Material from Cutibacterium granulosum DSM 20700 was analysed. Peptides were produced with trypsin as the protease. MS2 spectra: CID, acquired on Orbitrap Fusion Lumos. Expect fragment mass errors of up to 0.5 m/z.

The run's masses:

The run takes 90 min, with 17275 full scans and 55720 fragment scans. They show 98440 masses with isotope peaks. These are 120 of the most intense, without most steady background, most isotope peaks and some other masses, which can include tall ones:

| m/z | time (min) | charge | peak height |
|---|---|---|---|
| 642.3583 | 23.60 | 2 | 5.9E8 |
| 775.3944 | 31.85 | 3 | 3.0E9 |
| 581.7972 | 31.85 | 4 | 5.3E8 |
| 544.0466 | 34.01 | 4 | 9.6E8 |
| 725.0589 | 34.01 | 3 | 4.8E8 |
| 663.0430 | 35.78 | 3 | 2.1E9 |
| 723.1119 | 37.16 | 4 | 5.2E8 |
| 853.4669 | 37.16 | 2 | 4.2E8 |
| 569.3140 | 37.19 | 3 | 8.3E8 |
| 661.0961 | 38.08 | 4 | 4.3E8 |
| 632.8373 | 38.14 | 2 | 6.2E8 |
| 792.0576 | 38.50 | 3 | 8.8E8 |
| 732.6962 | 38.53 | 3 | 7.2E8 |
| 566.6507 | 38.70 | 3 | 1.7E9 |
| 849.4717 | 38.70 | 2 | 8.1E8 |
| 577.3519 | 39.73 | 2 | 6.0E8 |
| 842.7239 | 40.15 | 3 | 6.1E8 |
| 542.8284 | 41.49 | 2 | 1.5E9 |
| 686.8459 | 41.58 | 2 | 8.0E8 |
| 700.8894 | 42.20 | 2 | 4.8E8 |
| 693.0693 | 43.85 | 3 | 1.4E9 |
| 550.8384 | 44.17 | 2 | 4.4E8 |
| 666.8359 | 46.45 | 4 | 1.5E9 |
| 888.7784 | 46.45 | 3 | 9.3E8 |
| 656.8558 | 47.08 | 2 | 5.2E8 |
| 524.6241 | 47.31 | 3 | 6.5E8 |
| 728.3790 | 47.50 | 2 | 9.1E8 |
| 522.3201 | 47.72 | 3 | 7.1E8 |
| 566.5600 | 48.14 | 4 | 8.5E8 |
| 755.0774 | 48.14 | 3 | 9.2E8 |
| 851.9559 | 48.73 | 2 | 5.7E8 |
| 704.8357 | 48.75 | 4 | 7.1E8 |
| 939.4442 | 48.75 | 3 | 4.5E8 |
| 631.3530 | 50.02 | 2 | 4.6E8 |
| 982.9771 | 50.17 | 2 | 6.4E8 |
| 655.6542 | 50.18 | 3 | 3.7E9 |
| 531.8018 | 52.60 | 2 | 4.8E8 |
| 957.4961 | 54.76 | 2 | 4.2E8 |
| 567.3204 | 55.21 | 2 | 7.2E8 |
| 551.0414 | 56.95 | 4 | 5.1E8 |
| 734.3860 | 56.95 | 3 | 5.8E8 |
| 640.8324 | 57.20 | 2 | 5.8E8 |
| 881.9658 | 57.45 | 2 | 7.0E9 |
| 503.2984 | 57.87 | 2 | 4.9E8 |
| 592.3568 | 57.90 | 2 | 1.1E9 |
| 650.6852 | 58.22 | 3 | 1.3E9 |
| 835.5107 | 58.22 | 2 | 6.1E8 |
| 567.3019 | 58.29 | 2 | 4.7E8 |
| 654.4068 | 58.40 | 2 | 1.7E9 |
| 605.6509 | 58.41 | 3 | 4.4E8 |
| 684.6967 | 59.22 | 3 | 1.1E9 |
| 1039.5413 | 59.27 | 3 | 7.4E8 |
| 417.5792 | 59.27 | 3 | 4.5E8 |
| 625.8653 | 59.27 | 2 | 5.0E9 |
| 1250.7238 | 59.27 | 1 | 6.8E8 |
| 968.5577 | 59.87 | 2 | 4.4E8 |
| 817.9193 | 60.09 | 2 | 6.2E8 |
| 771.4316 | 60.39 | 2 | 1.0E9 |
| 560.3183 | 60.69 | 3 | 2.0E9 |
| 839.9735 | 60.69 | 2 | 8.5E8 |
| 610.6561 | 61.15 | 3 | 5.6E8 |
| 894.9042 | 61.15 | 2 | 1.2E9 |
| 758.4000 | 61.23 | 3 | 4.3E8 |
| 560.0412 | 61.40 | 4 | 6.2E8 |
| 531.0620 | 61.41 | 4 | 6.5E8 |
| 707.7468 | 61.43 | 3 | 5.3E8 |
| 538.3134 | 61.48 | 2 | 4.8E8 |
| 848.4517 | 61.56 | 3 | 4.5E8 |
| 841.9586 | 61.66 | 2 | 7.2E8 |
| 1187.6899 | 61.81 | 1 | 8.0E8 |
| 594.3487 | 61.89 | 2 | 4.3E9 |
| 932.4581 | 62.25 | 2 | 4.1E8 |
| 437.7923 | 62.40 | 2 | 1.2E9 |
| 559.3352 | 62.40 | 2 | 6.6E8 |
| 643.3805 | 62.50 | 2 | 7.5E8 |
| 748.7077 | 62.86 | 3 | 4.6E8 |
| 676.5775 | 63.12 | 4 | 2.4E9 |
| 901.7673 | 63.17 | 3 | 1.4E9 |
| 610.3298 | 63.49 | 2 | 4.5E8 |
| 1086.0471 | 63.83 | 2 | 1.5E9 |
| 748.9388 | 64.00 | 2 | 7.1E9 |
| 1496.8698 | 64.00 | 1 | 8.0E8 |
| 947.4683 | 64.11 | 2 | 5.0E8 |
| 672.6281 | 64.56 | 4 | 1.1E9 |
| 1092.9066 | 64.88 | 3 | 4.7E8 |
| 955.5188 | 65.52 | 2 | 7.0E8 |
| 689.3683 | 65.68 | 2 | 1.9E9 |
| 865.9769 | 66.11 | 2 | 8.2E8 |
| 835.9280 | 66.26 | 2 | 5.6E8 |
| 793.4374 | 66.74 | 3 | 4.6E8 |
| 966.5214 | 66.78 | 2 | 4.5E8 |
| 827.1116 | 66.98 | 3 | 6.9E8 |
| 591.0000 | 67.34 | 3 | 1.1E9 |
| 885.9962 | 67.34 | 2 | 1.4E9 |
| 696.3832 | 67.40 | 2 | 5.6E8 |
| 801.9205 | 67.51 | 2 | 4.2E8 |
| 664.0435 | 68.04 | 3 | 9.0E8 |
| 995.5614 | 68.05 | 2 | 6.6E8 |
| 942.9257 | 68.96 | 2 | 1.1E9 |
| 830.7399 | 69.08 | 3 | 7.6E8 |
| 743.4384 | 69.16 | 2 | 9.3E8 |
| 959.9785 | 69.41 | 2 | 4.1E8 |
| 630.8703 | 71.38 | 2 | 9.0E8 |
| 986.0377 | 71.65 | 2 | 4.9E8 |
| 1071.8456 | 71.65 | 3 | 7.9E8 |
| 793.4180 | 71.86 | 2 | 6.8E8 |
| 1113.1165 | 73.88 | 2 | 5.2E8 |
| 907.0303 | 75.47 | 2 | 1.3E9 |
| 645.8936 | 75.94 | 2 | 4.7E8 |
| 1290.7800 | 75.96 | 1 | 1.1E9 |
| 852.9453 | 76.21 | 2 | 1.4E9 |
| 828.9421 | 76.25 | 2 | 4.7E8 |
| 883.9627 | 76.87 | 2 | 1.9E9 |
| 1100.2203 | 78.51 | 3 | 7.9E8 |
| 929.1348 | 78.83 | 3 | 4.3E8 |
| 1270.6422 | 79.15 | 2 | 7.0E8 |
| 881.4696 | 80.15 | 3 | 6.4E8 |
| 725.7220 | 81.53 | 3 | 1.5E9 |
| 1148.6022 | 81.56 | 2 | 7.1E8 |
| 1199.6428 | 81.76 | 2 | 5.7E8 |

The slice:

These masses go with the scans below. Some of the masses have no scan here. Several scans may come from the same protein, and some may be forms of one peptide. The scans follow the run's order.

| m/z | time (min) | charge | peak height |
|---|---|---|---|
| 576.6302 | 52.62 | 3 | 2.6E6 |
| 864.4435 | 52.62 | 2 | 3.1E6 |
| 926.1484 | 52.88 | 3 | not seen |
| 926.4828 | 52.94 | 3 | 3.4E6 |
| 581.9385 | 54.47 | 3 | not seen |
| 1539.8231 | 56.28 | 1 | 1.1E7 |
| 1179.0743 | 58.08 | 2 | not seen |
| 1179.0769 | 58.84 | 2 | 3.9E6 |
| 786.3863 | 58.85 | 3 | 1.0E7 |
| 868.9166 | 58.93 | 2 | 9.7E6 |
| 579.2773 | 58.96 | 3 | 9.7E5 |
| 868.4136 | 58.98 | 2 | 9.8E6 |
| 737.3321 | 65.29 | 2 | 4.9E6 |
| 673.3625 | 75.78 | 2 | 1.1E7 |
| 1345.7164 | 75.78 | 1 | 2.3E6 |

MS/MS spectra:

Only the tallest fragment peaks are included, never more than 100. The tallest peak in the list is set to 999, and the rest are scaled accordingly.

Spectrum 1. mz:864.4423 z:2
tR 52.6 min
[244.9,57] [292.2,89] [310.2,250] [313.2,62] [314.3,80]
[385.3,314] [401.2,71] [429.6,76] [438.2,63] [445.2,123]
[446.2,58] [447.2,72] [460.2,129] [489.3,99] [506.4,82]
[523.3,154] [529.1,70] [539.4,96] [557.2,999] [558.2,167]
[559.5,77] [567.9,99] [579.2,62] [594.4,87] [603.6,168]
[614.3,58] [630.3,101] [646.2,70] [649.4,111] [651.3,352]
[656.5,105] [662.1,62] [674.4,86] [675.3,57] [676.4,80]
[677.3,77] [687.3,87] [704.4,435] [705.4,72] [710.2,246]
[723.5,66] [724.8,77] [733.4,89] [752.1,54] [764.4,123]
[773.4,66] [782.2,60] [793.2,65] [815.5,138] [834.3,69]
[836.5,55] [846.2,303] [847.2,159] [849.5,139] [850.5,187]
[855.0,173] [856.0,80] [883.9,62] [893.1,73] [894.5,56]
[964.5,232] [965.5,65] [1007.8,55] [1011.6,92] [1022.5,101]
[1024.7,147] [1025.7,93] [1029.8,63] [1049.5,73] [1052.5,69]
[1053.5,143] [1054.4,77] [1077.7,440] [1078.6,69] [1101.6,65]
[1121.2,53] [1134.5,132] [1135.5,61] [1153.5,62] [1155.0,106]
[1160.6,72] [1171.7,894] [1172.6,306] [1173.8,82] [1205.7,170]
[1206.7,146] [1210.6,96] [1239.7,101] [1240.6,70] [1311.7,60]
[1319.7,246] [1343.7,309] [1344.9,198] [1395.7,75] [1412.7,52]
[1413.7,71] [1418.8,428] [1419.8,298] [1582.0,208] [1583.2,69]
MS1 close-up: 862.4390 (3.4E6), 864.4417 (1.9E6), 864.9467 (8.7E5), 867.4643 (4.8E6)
Plausible peptides:
1. RIDGDFPYLGANVYK [99%]
From: 5'-nucleotidase (H641_02613, U1F175)
Annotated peaks: 292.2 = y2-H2O | 310.2 = y2 | 385.3 = b3 | 506.4 = y4-NH3 | 523.3 = y4 | 539.4 = b9²⁺ or b5-H2O | 557.2 = b5 | 558.2 = b5 iso1 | 567.9 = b10²⁺ | 594.4 = y5 | 603.6 = b11²⁺ | 651.3 = y6 | 676.4 = a6 | 687.3 = b6-NH3 | 704.4 = b6 | 705.4 = b6 iso1 | 710.2 = b13²⁺ | 764.4 = y7 | 964.5 = b8 | 965.5 = b8 iso1 | 1024.7 = y9 | 1025.7 = y9 iso1 | 1077.7 = b9 | 1078.6 = b9 iso1 | 1134.5 = b10 | 1135.5 = b10 iso1 | 1171.7 = y10 | 1172.6 = y10 iso1 | 1205.7 = b11 | 1206.7 = b11 iso1 | 1319.7 = b12 | 1343.7 = y12 | 1418.8 = b13 | 1419.8 = b13 iso1

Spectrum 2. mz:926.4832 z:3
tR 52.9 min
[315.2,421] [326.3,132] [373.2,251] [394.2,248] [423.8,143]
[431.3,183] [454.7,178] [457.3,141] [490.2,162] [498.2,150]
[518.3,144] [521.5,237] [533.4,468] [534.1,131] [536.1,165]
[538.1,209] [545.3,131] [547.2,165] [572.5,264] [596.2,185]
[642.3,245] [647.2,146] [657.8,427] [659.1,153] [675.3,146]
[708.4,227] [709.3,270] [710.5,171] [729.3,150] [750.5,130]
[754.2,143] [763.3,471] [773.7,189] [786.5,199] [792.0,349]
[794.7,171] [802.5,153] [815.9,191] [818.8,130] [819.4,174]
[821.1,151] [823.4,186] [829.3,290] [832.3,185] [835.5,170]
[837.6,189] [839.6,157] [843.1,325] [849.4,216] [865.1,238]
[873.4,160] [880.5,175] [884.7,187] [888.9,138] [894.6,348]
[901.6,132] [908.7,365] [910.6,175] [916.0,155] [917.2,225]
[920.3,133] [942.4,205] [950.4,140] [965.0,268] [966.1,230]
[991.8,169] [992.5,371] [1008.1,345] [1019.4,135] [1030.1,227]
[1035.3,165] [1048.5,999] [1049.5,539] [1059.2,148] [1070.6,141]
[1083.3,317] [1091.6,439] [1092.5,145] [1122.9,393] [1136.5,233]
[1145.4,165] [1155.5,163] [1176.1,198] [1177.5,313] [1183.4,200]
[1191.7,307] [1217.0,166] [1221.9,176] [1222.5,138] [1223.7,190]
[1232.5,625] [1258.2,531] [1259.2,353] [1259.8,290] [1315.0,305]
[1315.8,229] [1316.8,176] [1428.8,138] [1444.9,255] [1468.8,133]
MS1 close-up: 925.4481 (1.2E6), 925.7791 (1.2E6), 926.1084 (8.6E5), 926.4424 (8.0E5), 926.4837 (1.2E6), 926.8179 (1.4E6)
Plausible peptides:
1. LKSEHLADVVVASIHEGAASGGDFAPAK with an M+1 precursor [99%]
From: 5'-nucleotidase (H641_02613, U1F175)
Annotated peaks: 315.2 = y3 | 533.4 = y5 | 657.8 = y14²⁺ | 708.4 = b6 | 843.1 = y18²⁺ | 849.4 = y9 | 865.1 = b16²⁺ | 894.6 = b8 | 1008.1 = b20²⁺ | 1035.3 = y22²⁺ | 1048.5 = y12 | 1049.5 = y12 iso1 | 1091.6 = y23²⁺ | 1122.9 = b23²⁺ | 1177.5 = y13 | 1191.7 = b11

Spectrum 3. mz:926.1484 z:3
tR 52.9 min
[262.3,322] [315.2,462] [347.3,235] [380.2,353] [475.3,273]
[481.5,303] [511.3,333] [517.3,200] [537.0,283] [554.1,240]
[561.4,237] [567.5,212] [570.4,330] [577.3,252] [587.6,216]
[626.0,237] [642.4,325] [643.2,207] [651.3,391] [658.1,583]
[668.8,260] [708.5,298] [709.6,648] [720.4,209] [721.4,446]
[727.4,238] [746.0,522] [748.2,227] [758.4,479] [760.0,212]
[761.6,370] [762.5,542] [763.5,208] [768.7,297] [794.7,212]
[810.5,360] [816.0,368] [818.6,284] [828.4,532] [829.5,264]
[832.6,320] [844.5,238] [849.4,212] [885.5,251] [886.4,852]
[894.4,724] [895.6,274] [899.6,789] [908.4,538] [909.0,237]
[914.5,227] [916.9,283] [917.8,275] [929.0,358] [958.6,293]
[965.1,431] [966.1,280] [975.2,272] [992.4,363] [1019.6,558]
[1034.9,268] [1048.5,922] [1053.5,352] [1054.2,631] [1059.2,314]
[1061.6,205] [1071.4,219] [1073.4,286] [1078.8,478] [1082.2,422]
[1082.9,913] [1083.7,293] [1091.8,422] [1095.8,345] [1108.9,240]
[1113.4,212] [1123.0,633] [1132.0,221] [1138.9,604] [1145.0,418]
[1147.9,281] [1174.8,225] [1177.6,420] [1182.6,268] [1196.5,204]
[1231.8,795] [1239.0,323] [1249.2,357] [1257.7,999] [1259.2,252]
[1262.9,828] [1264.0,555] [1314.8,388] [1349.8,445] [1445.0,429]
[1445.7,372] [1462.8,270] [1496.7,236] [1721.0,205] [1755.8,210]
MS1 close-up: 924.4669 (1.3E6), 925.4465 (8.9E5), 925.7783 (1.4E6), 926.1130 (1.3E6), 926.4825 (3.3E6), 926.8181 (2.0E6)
Plausible peptides:
1. LKSEHLADVVVASIHEGAASGGDFAPAK [99%]
From: 5'-nucleotidase (H641_02613, U1F175)
Annotated peaks: 315.2 = y3 | 567.5 = a5 | 577.3 = b5-H2O or b16³⁺ | 658.1 = y14²⁺ | 708.5 = b6 | 758.4 = y16²⁺ | 762.5 = y8 | 763.5 = y8 iso1 | 849.4 = y9 | 894.4 = b8 | 895.6 = b8 iso1 | 929.0 = b18²⁺ | 1034.9 = y22²⁺ | 1048.5 = y12 | 1091.8 = y23²⁺ | 1123.0 = b23²⁺ | 1177.6 = y13 | 1196.5 = b24²⁺ | 1231.8 = b25²⁺ | 1259.2 = y26-H2O²⁺ | 1262.9 = b12 | 1264.0 = b12 iso1 | 1314.8 = y14 | 1349.8 = b13 | 1462.8 = b14

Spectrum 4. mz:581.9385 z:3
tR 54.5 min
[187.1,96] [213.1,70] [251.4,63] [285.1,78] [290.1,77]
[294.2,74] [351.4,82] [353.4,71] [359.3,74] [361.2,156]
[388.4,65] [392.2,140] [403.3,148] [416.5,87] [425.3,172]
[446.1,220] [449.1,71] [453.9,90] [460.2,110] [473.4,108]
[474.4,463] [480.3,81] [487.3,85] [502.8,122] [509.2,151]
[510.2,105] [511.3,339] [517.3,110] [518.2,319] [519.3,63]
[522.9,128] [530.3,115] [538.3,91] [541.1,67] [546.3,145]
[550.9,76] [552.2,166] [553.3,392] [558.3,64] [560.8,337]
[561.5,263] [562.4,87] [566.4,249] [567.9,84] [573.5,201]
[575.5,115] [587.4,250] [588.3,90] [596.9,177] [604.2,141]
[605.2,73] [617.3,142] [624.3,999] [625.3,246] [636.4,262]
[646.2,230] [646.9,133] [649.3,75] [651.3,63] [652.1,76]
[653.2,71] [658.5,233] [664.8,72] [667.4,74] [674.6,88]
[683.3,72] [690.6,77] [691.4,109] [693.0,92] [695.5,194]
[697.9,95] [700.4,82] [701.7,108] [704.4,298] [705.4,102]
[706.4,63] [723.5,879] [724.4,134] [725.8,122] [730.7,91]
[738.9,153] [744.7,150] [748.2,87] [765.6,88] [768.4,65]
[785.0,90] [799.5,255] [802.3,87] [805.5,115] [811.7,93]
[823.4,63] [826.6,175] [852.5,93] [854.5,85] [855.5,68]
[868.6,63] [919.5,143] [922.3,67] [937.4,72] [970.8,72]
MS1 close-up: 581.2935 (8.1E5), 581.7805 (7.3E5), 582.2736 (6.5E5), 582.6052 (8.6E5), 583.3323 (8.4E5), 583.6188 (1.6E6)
Plausible peptides:
1. NRESAMSNMVAQMFK [99%]
From: 5'-nucleotidase (H641_02613, U1F175)
Annotated peaks: 294.2 = y2 | 425.3 = y3 | 487.3 = b4 | 511.3 = b9²⁺ | 553.3 = y4 | 558.3 = b5 | 560.8 = b10²⁺ | 624.3 = y5 | 625.3 = y5 iso1 | 723.5 = y6 | 724.4 = y6 iso1 | 725.8 = b13²⁺ | 799.5 = b14²⁺ | 854.5 = y7

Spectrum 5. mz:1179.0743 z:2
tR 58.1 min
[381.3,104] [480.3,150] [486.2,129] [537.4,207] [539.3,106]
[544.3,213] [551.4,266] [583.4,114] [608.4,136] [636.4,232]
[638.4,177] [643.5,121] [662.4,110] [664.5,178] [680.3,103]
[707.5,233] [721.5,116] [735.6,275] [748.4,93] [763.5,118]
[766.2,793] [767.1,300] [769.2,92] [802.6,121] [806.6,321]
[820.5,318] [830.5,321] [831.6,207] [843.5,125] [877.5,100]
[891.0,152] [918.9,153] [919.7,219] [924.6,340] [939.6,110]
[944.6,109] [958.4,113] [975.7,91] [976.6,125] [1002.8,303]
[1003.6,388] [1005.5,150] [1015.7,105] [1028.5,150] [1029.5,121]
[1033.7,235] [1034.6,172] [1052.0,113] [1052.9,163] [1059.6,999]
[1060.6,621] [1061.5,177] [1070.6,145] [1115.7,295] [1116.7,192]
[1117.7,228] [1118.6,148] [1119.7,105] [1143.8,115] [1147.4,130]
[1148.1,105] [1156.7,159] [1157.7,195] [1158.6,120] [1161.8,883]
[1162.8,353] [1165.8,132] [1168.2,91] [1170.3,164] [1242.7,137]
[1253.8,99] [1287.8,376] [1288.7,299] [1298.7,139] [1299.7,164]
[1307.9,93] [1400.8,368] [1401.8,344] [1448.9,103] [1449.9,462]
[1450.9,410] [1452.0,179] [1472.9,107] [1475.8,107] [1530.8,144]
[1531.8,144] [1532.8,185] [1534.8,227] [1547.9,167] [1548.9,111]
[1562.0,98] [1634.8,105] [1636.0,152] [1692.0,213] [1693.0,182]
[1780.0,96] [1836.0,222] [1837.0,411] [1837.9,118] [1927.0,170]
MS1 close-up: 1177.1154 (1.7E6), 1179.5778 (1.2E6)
Plausible peptides:
1. ASYTVGSGSFLIN[+0.9840]GGDNFHTLAK [70%]
From: 5'-nucleotidase (H641_02613, U1F175), if the peptide is right
Annotated peaks: 551.4 = y5-H2O or a6 | 638.4 = a7 | 830.5 = y7 | 831.6 = y7 iso1 | 939.6 = b10-H2O | 1059.6 = y10 | 1060.6 = y10 iso1 | 1070.6 = b11 | 1143.8 = y22²⁺ | 1170.3 = p-H2O²⁺ | 1287.8 = y12 | 1288.7 = y12 iso1 | 1298.7 = b13 | 1400.8 = y13 | 1401.8 = y13 iso1 | 1530.8 = y14-NH3 | 1531.8 = y14-NH3 iso1 | 1547.9 = y14 | 1548.9 = y14 iso1 | 1634.8 = y15 | 1692.0 = y16 | 1693.0 = y16 iso1 | 1836.0 = y18

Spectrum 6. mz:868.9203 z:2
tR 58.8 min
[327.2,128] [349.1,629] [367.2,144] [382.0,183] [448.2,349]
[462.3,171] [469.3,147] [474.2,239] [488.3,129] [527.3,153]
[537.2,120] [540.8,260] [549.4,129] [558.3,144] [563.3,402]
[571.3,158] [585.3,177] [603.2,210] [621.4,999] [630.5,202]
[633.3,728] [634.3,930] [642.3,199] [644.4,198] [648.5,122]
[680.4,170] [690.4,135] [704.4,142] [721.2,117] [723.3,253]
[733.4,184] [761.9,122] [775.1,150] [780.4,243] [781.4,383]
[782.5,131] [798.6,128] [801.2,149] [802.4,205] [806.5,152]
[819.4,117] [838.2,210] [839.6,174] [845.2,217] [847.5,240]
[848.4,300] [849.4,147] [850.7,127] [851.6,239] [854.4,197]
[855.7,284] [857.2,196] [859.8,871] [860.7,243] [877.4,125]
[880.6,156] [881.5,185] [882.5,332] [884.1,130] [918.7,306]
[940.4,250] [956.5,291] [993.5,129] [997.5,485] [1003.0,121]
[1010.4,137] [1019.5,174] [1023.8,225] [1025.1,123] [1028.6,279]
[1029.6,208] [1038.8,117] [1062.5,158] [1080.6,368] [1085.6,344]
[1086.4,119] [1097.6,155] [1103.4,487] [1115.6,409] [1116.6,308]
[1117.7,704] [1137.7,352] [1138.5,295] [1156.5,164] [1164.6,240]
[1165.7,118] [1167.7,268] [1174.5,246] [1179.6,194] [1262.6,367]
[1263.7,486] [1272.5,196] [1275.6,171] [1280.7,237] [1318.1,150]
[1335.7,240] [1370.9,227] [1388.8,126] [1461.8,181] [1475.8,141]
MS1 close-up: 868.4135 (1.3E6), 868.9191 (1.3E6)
Plausible peptides:
1. VSDTAFSFTFGQTAEK with an M+1 precursor [99%]
From: 5'-nucleotidase (H641_02613, U1F175)
Annotated peaks: 448.2 = y4 | 474.2 = b5 | 558.3 = y10²⁺ or y5-H2O | 603.2 = b6-H2O | 621.4 = b6 | 633.3 = y6 | 680.4 = a7 | 690.4 = b7-H2O | 780.4 = y7 | 859.8 = p-H2O²⁺ | 881.5 = y8 | 956.5 = b9 | 1028.6 = y9 | 1029.6 = y9 iso1 | 1085.6 = b10-H2O | 1086.4 = b10-H2O iso1 | 1097.6 = y10-H2O | 1103.4 = b10 | 1115.6 = y10 | 1116.6 = y10 iso1 | 1262.6 = y11

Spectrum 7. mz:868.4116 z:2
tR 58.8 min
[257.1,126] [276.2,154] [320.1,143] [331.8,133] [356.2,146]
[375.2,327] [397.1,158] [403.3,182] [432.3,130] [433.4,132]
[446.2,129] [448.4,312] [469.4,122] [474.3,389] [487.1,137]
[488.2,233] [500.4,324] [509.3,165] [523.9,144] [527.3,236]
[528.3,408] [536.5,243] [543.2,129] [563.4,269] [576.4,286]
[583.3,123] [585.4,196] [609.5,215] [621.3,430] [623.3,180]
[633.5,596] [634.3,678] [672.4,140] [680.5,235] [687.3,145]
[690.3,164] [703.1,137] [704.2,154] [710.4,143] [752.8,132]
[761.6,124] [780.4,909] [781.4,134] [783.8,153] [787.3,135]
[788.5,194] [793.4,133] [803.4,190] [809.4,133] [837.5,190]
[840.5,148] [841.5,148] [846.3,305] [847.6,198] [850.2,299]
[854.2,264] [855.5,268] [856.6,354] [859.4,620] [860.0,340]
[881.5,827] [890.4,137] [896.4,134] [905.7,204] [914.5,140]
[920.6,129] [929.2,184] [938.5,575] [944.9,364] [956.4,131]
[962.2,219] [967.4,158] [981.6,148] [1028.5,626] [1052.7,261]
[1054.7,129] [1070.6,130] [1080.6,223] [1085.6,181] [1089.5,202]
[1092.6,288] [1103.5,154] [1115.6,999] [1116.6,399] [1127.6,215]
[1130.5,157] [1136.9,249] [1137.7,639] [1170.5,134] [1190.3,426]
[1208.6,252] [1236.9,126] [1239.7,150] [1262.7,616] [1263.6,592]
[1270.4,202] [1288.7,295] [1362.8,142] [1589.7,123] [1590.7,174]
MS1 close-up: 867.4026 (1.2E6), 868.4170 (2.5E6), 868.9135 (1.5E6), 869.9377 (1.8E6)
Plausible peptides:
1. VSDTAFSFTFGQTAEK [99%]
From: 5'-nucleotidase (H641_02613, U1F175)
Annotated peaks: 276.2 = y2 | 403.3 = b4 | 446.2 = a5 | 448.4 = y4 | 474.3 = b5 | 576.4 = y5 | 621.3 = b6 | 633.5 = y6 | 690.3 = b7-H2O | 780.4 = y7 | 781.4 = y7 iso1 | 837.5 = b8-H2O | 855.5 = b8 | 859.4 = p-H2O²⁺ | 881.5 = y8 | 938.5 = b9-H2O | 956.4 = b9 | 1028.5 = y9 | 1085.6 = b10-H2O | 1103.5 = b10 | 1115.6 = y10 | 1116.6 = y10 iso1 | 1262.7 = y11 | 1263.6 = y11 iso1 | 1288.7 = b12 | 1589.7 = b15

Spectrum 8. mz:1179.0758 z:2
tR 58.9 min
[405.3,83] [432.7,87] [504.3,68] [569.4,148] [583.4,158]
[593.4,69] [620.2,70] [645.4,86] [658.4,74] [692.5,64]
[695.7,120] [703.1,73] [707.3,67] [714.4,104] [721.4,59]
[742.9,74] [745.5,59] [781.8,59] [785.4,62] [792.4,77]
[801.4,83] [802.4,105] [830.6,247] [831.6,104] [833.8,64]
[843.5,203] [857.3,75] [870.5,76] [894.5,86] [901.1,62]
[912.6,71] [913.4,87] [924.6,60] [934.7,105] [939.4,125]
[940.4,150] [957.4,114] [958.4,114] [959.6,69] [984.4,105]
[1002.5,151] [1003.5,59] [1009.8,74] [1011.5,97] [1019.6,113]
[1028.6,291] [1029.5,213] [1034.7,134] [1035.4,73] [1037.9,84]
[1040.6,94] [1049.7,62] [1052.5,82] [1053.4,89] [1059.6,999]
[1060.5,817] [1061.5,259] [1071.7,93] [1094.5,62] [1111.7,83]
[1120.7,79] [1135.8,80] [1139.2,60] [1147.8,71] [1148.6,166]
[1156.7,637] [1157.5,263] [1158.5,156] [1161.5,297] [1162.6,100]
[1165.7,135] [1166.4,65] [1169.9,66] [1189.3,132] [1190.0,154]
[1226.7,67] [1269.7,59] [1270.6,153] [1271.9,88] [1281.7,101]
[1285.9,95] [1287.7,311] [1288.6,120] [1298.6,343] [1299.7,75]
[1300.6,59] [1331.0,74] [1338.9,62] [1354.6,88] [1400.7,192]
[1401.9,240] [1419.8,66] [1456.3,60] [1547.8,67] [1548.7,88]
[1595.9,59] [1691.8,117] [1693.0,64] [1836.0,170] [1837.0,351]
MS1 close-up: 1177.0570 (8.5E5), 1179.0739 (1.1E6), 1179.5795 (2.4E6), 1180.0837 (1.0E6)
Plausible peptides:
1. ASYTVGSGSFLIN[+0.9840]GGDNFHTLAK [90%]
From: 5'-nucleotidase (H641_02613, U1F175)
Annotated peaks: 405.3 = b4-H2O | 504.3 = b5-H2O | 569.4 = y5 | 792.4 = b9-H2O | 939.4 = b10-H2O | 957.4 = b10 | 984.4 = y9-H2O | 1002.5 = y9 | 1003.5 = y9 iso1 | 1052.5 = b11-H2O | 1059.6 = y10 | 1060.5 = y10 iso1 | 1165.7 = b12-H2O | 1269.7 = y12-H2O | 1270.6 = y12-NH3 or a13 | 1287.7 = y12 | 1288.6 = y12 iso1 | 1298.6 = b13 | 1299.7 = b13 iso1 | 1400.7 = y13 | 1547.8 = y14 | 1691.8 = y16 | 1693.0 = y16 iso1 | 1836.0 = y18

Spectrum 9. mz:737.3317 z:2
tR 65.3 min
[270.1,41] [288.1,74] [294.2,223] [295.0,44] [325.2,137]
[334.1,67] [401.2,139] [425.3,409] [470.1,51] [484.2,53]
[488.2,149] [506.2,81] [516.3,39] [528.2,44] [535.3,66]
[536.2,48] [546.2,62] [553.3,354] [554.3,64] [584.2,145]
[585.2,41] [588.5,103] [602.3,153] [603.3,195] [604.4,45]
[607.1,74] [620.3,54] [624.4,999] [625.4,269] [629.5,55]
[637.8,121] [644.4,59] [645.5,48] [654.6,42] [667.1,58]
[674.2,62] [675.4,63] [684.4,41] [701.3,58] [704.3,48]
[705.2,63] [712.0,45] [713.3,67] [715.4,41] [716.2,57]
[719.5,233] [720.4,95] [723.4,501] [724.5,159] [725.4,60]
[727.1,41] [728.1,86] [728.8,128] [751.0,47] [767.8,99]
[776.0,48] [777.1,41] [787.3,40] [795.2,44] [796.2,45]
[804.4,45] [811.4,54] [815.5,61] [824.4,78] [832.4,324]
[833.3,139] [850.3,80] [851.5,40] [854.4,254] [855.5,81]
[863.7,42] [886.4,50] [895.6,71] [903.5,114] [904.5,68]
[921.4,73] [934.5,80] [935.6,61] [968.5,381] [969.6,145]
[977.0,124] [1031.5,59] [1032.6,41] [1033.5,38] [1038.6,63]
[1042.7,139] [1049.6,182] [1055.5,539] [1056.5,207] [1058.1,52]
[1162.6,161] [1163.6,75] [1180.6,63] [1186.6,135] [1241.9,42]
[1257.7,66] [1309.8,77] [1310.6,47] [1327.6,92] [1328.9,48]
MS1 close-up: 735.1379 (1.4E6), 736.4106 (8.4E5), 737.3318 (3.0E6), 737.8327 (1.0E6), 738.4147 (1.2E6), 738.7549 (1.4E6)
Relative to scan 4, this peptide measures about 270.14 Da lighter. Recurring here: that scan's y2, y3, y4, y5, y6 and y7. Shifted by that mass: that scan's b5 to 288.1 (b3 here).
Plausible peptides:
1. ESAMSNMVAQMFK [99%]
From: 5'-nucleotidase (H641_02613, U1F175)
Annotated peaks: 270.1 = b3-H2O | 288.1 = b3 | 294.2 = y2 | 401.2 = b4-H2O | 425.3 = y3 | 488.2 = b5-H2O | 506.2 = b5 | 535.3 = y4-H2O | 553.3 = y4 | 554.3 = y4 iso1 | 602.3 = b6-H2O | 603.3 = b6-NH3 | 604.4 = b6-NH3 iso1 | 620.3 = b6 | 624.4 = y5 | 625.4 = y5 iso1 | 723.4 = y6 | 724.5 = y6 iso1 | 832.4 = b8-H2O | 850.3 = b8 | 851.5 = b8 iso1 | 854.4 = y7 | 855.5 = y7 iso1 | 921.4 = b9 | 968.5 = y8 | 969.6 = y8 iso1 | 1031.5 = b10-H2O | 1038.6 = y9-NH3 | 1049.6 = b10 | 1055.5 = y9 | 1056.5 = y9 iso1 | 1162.6 = b11-H2O | 1180.6 = b11 | 1186.6 = y10 | 1327.6 = b12

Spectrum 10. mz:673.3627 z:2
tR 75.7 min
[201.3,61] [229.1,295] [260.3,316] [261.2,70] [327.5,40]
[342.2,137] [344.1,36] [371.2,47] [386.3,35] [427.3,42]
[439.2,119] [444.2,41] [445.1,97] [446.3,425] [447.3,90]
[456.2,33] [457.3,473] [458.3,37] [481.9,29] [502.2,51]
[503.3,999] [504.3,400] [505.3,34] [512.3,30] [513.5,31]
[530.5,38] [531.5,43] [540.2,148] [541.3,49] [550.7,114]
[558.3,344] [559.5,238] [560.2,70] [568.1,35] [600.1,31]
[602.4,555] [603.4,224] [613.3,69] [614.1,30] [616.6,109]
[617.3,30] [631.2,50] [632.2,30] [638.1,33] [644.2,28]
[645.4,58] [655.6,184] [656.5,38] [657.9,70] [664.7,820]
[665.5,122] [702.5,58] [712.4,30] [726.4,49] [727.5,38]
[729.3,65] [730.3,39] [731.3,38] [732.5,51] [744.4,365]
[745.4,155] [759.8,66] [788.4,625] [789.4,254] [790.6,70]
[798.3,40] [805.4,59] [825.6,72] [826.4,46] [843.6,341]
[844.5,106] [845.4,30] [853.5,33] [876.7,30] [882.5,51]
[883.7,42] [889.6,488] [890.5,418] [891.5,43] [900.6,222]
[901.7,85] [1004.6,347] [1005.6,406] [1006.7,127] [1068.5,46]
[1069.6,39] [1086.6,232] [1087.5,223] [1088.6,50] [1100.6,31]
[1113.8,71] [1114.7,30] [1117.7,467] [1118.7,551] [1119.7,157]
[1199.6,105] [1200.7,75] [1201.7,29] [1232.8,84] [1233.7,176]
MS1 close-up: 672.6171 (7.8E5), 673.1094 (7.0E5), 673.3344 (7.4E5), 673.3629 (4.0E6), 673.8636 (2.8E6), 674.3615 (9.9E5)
Plausible peptides:
1. IDLDTWVGWIK [99%]
From: 5'-nucleotidase (H641_02613, U1F175)
Annotated peaks: 201.3 = a2 | 229.1 = b2 | 260.3 = y2 | 342.2 = b3 | 439.2 = b4-H2O | 446.3 = y3 | 447.3 = y3 iso1 | 457.3 = b4 | 458.3 = b4 iso1 | 503.3 = y4 | 504.3 = y4 iso1 | 558.3 = b5 | 559.5 = y9²⁺ | 602.4 = y5 | 603.4 = y5 iso1 | 664.7 = p-H2O²⁺ | 726.4 = b6-H2O | 744.4 = b6 | 745.4 = b6 iso1 | 788.4 = y6 | 789.4 = y6 iso1 | 843.6 = b7 | 844.5 = b7 iso1 | 882.5 = b8-H2O | 889.6 = y7 | 900.6 = b8 | 901.7 = b8 iso1 | 1004.6 = y8 | 1068.5 = b9-H2O | 1069.6 = b9-H2O iso1 | 1086.6 = b9 | 1117.7 = y9 | 1199.6 = b10 | 1200.7 = b10 iso1 | 1232.8 = y10

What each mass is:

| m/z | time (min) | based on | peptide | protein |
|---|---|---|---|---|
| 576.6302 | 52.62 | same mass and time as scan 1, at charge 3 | RIDGDFPYLGANVYK | 5'-nucleotidase (U1F175) |
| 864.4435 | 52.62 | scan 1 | RIDGDFPYLGANVYK | 5'-nucleotidase (U1F175) |
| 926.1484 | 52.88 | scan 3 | LKSEHLADVVVASIHEGAASGGDFAPAK | 5'-nucleotidase (U1F175) |
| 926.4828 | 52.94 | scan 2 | LKSEHLADVVVASIHEGAASGGDFAPAK with an M+1 precursor | 5'-nucleotidase (U1F175) |
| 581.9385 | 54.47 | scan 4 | NRESAMSNMVAQMFK | 5'-nucleotidase (U1F175) |
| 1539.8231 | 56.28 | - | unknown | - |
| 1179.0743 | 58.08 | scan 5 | ASYTVGSGSFLIN[+0.9840]GGDNFHTLAK (uncertain) | 5'-nucleotidase (U1F175), if the peptide is right |
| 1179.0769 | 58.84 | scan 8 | ASYTVGSGSFLIN[+0.9840]GGDNFHTLAK | 5'-nucleotidase (U1F175) |
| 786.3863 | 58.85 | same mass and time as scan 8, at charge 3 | ASYTVGSGSFLIN[+0.9840]GGDNFHTLAK | 5'-nucleotidase (U1F175) |
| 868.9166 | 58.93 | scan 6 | VSDTAFSFTFGQTAEK with an M+1 precursor | 5'-nucleotidase (U1F175) |
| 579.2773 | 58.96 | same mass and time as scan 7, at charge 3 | VSDTAFSFTFGQTAEK | 5'-nucleotidase (U1F175) |
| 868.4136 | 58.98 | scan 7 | VSDTAFSFTFGQTAEK | 5'-nucleotidase (U1F175) |
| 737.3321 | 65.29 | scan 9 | ESAMSNMVAQMFK | 5'-nucleotidase (U1F175) |
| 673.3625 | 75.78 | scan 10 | IDLDTWVGWIK | 5'-nucleotidase (U1F175) |
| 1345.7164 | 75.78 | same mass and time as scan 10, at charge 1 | IDLDTWVGWIK | 5'-nucleotidase (U1F175) |

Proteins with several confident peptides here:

- Scans 1, 2, 3, 4, 6, 7, 8, 9 and 10: 7 peptides of 5'-nucleotidase (H641_02613, U1F175). These scans cover residues 207-221, 282-309, 438-452, 563-585, 595-605 and 626-641 of its 769 residues. Scan 5 may belong here too.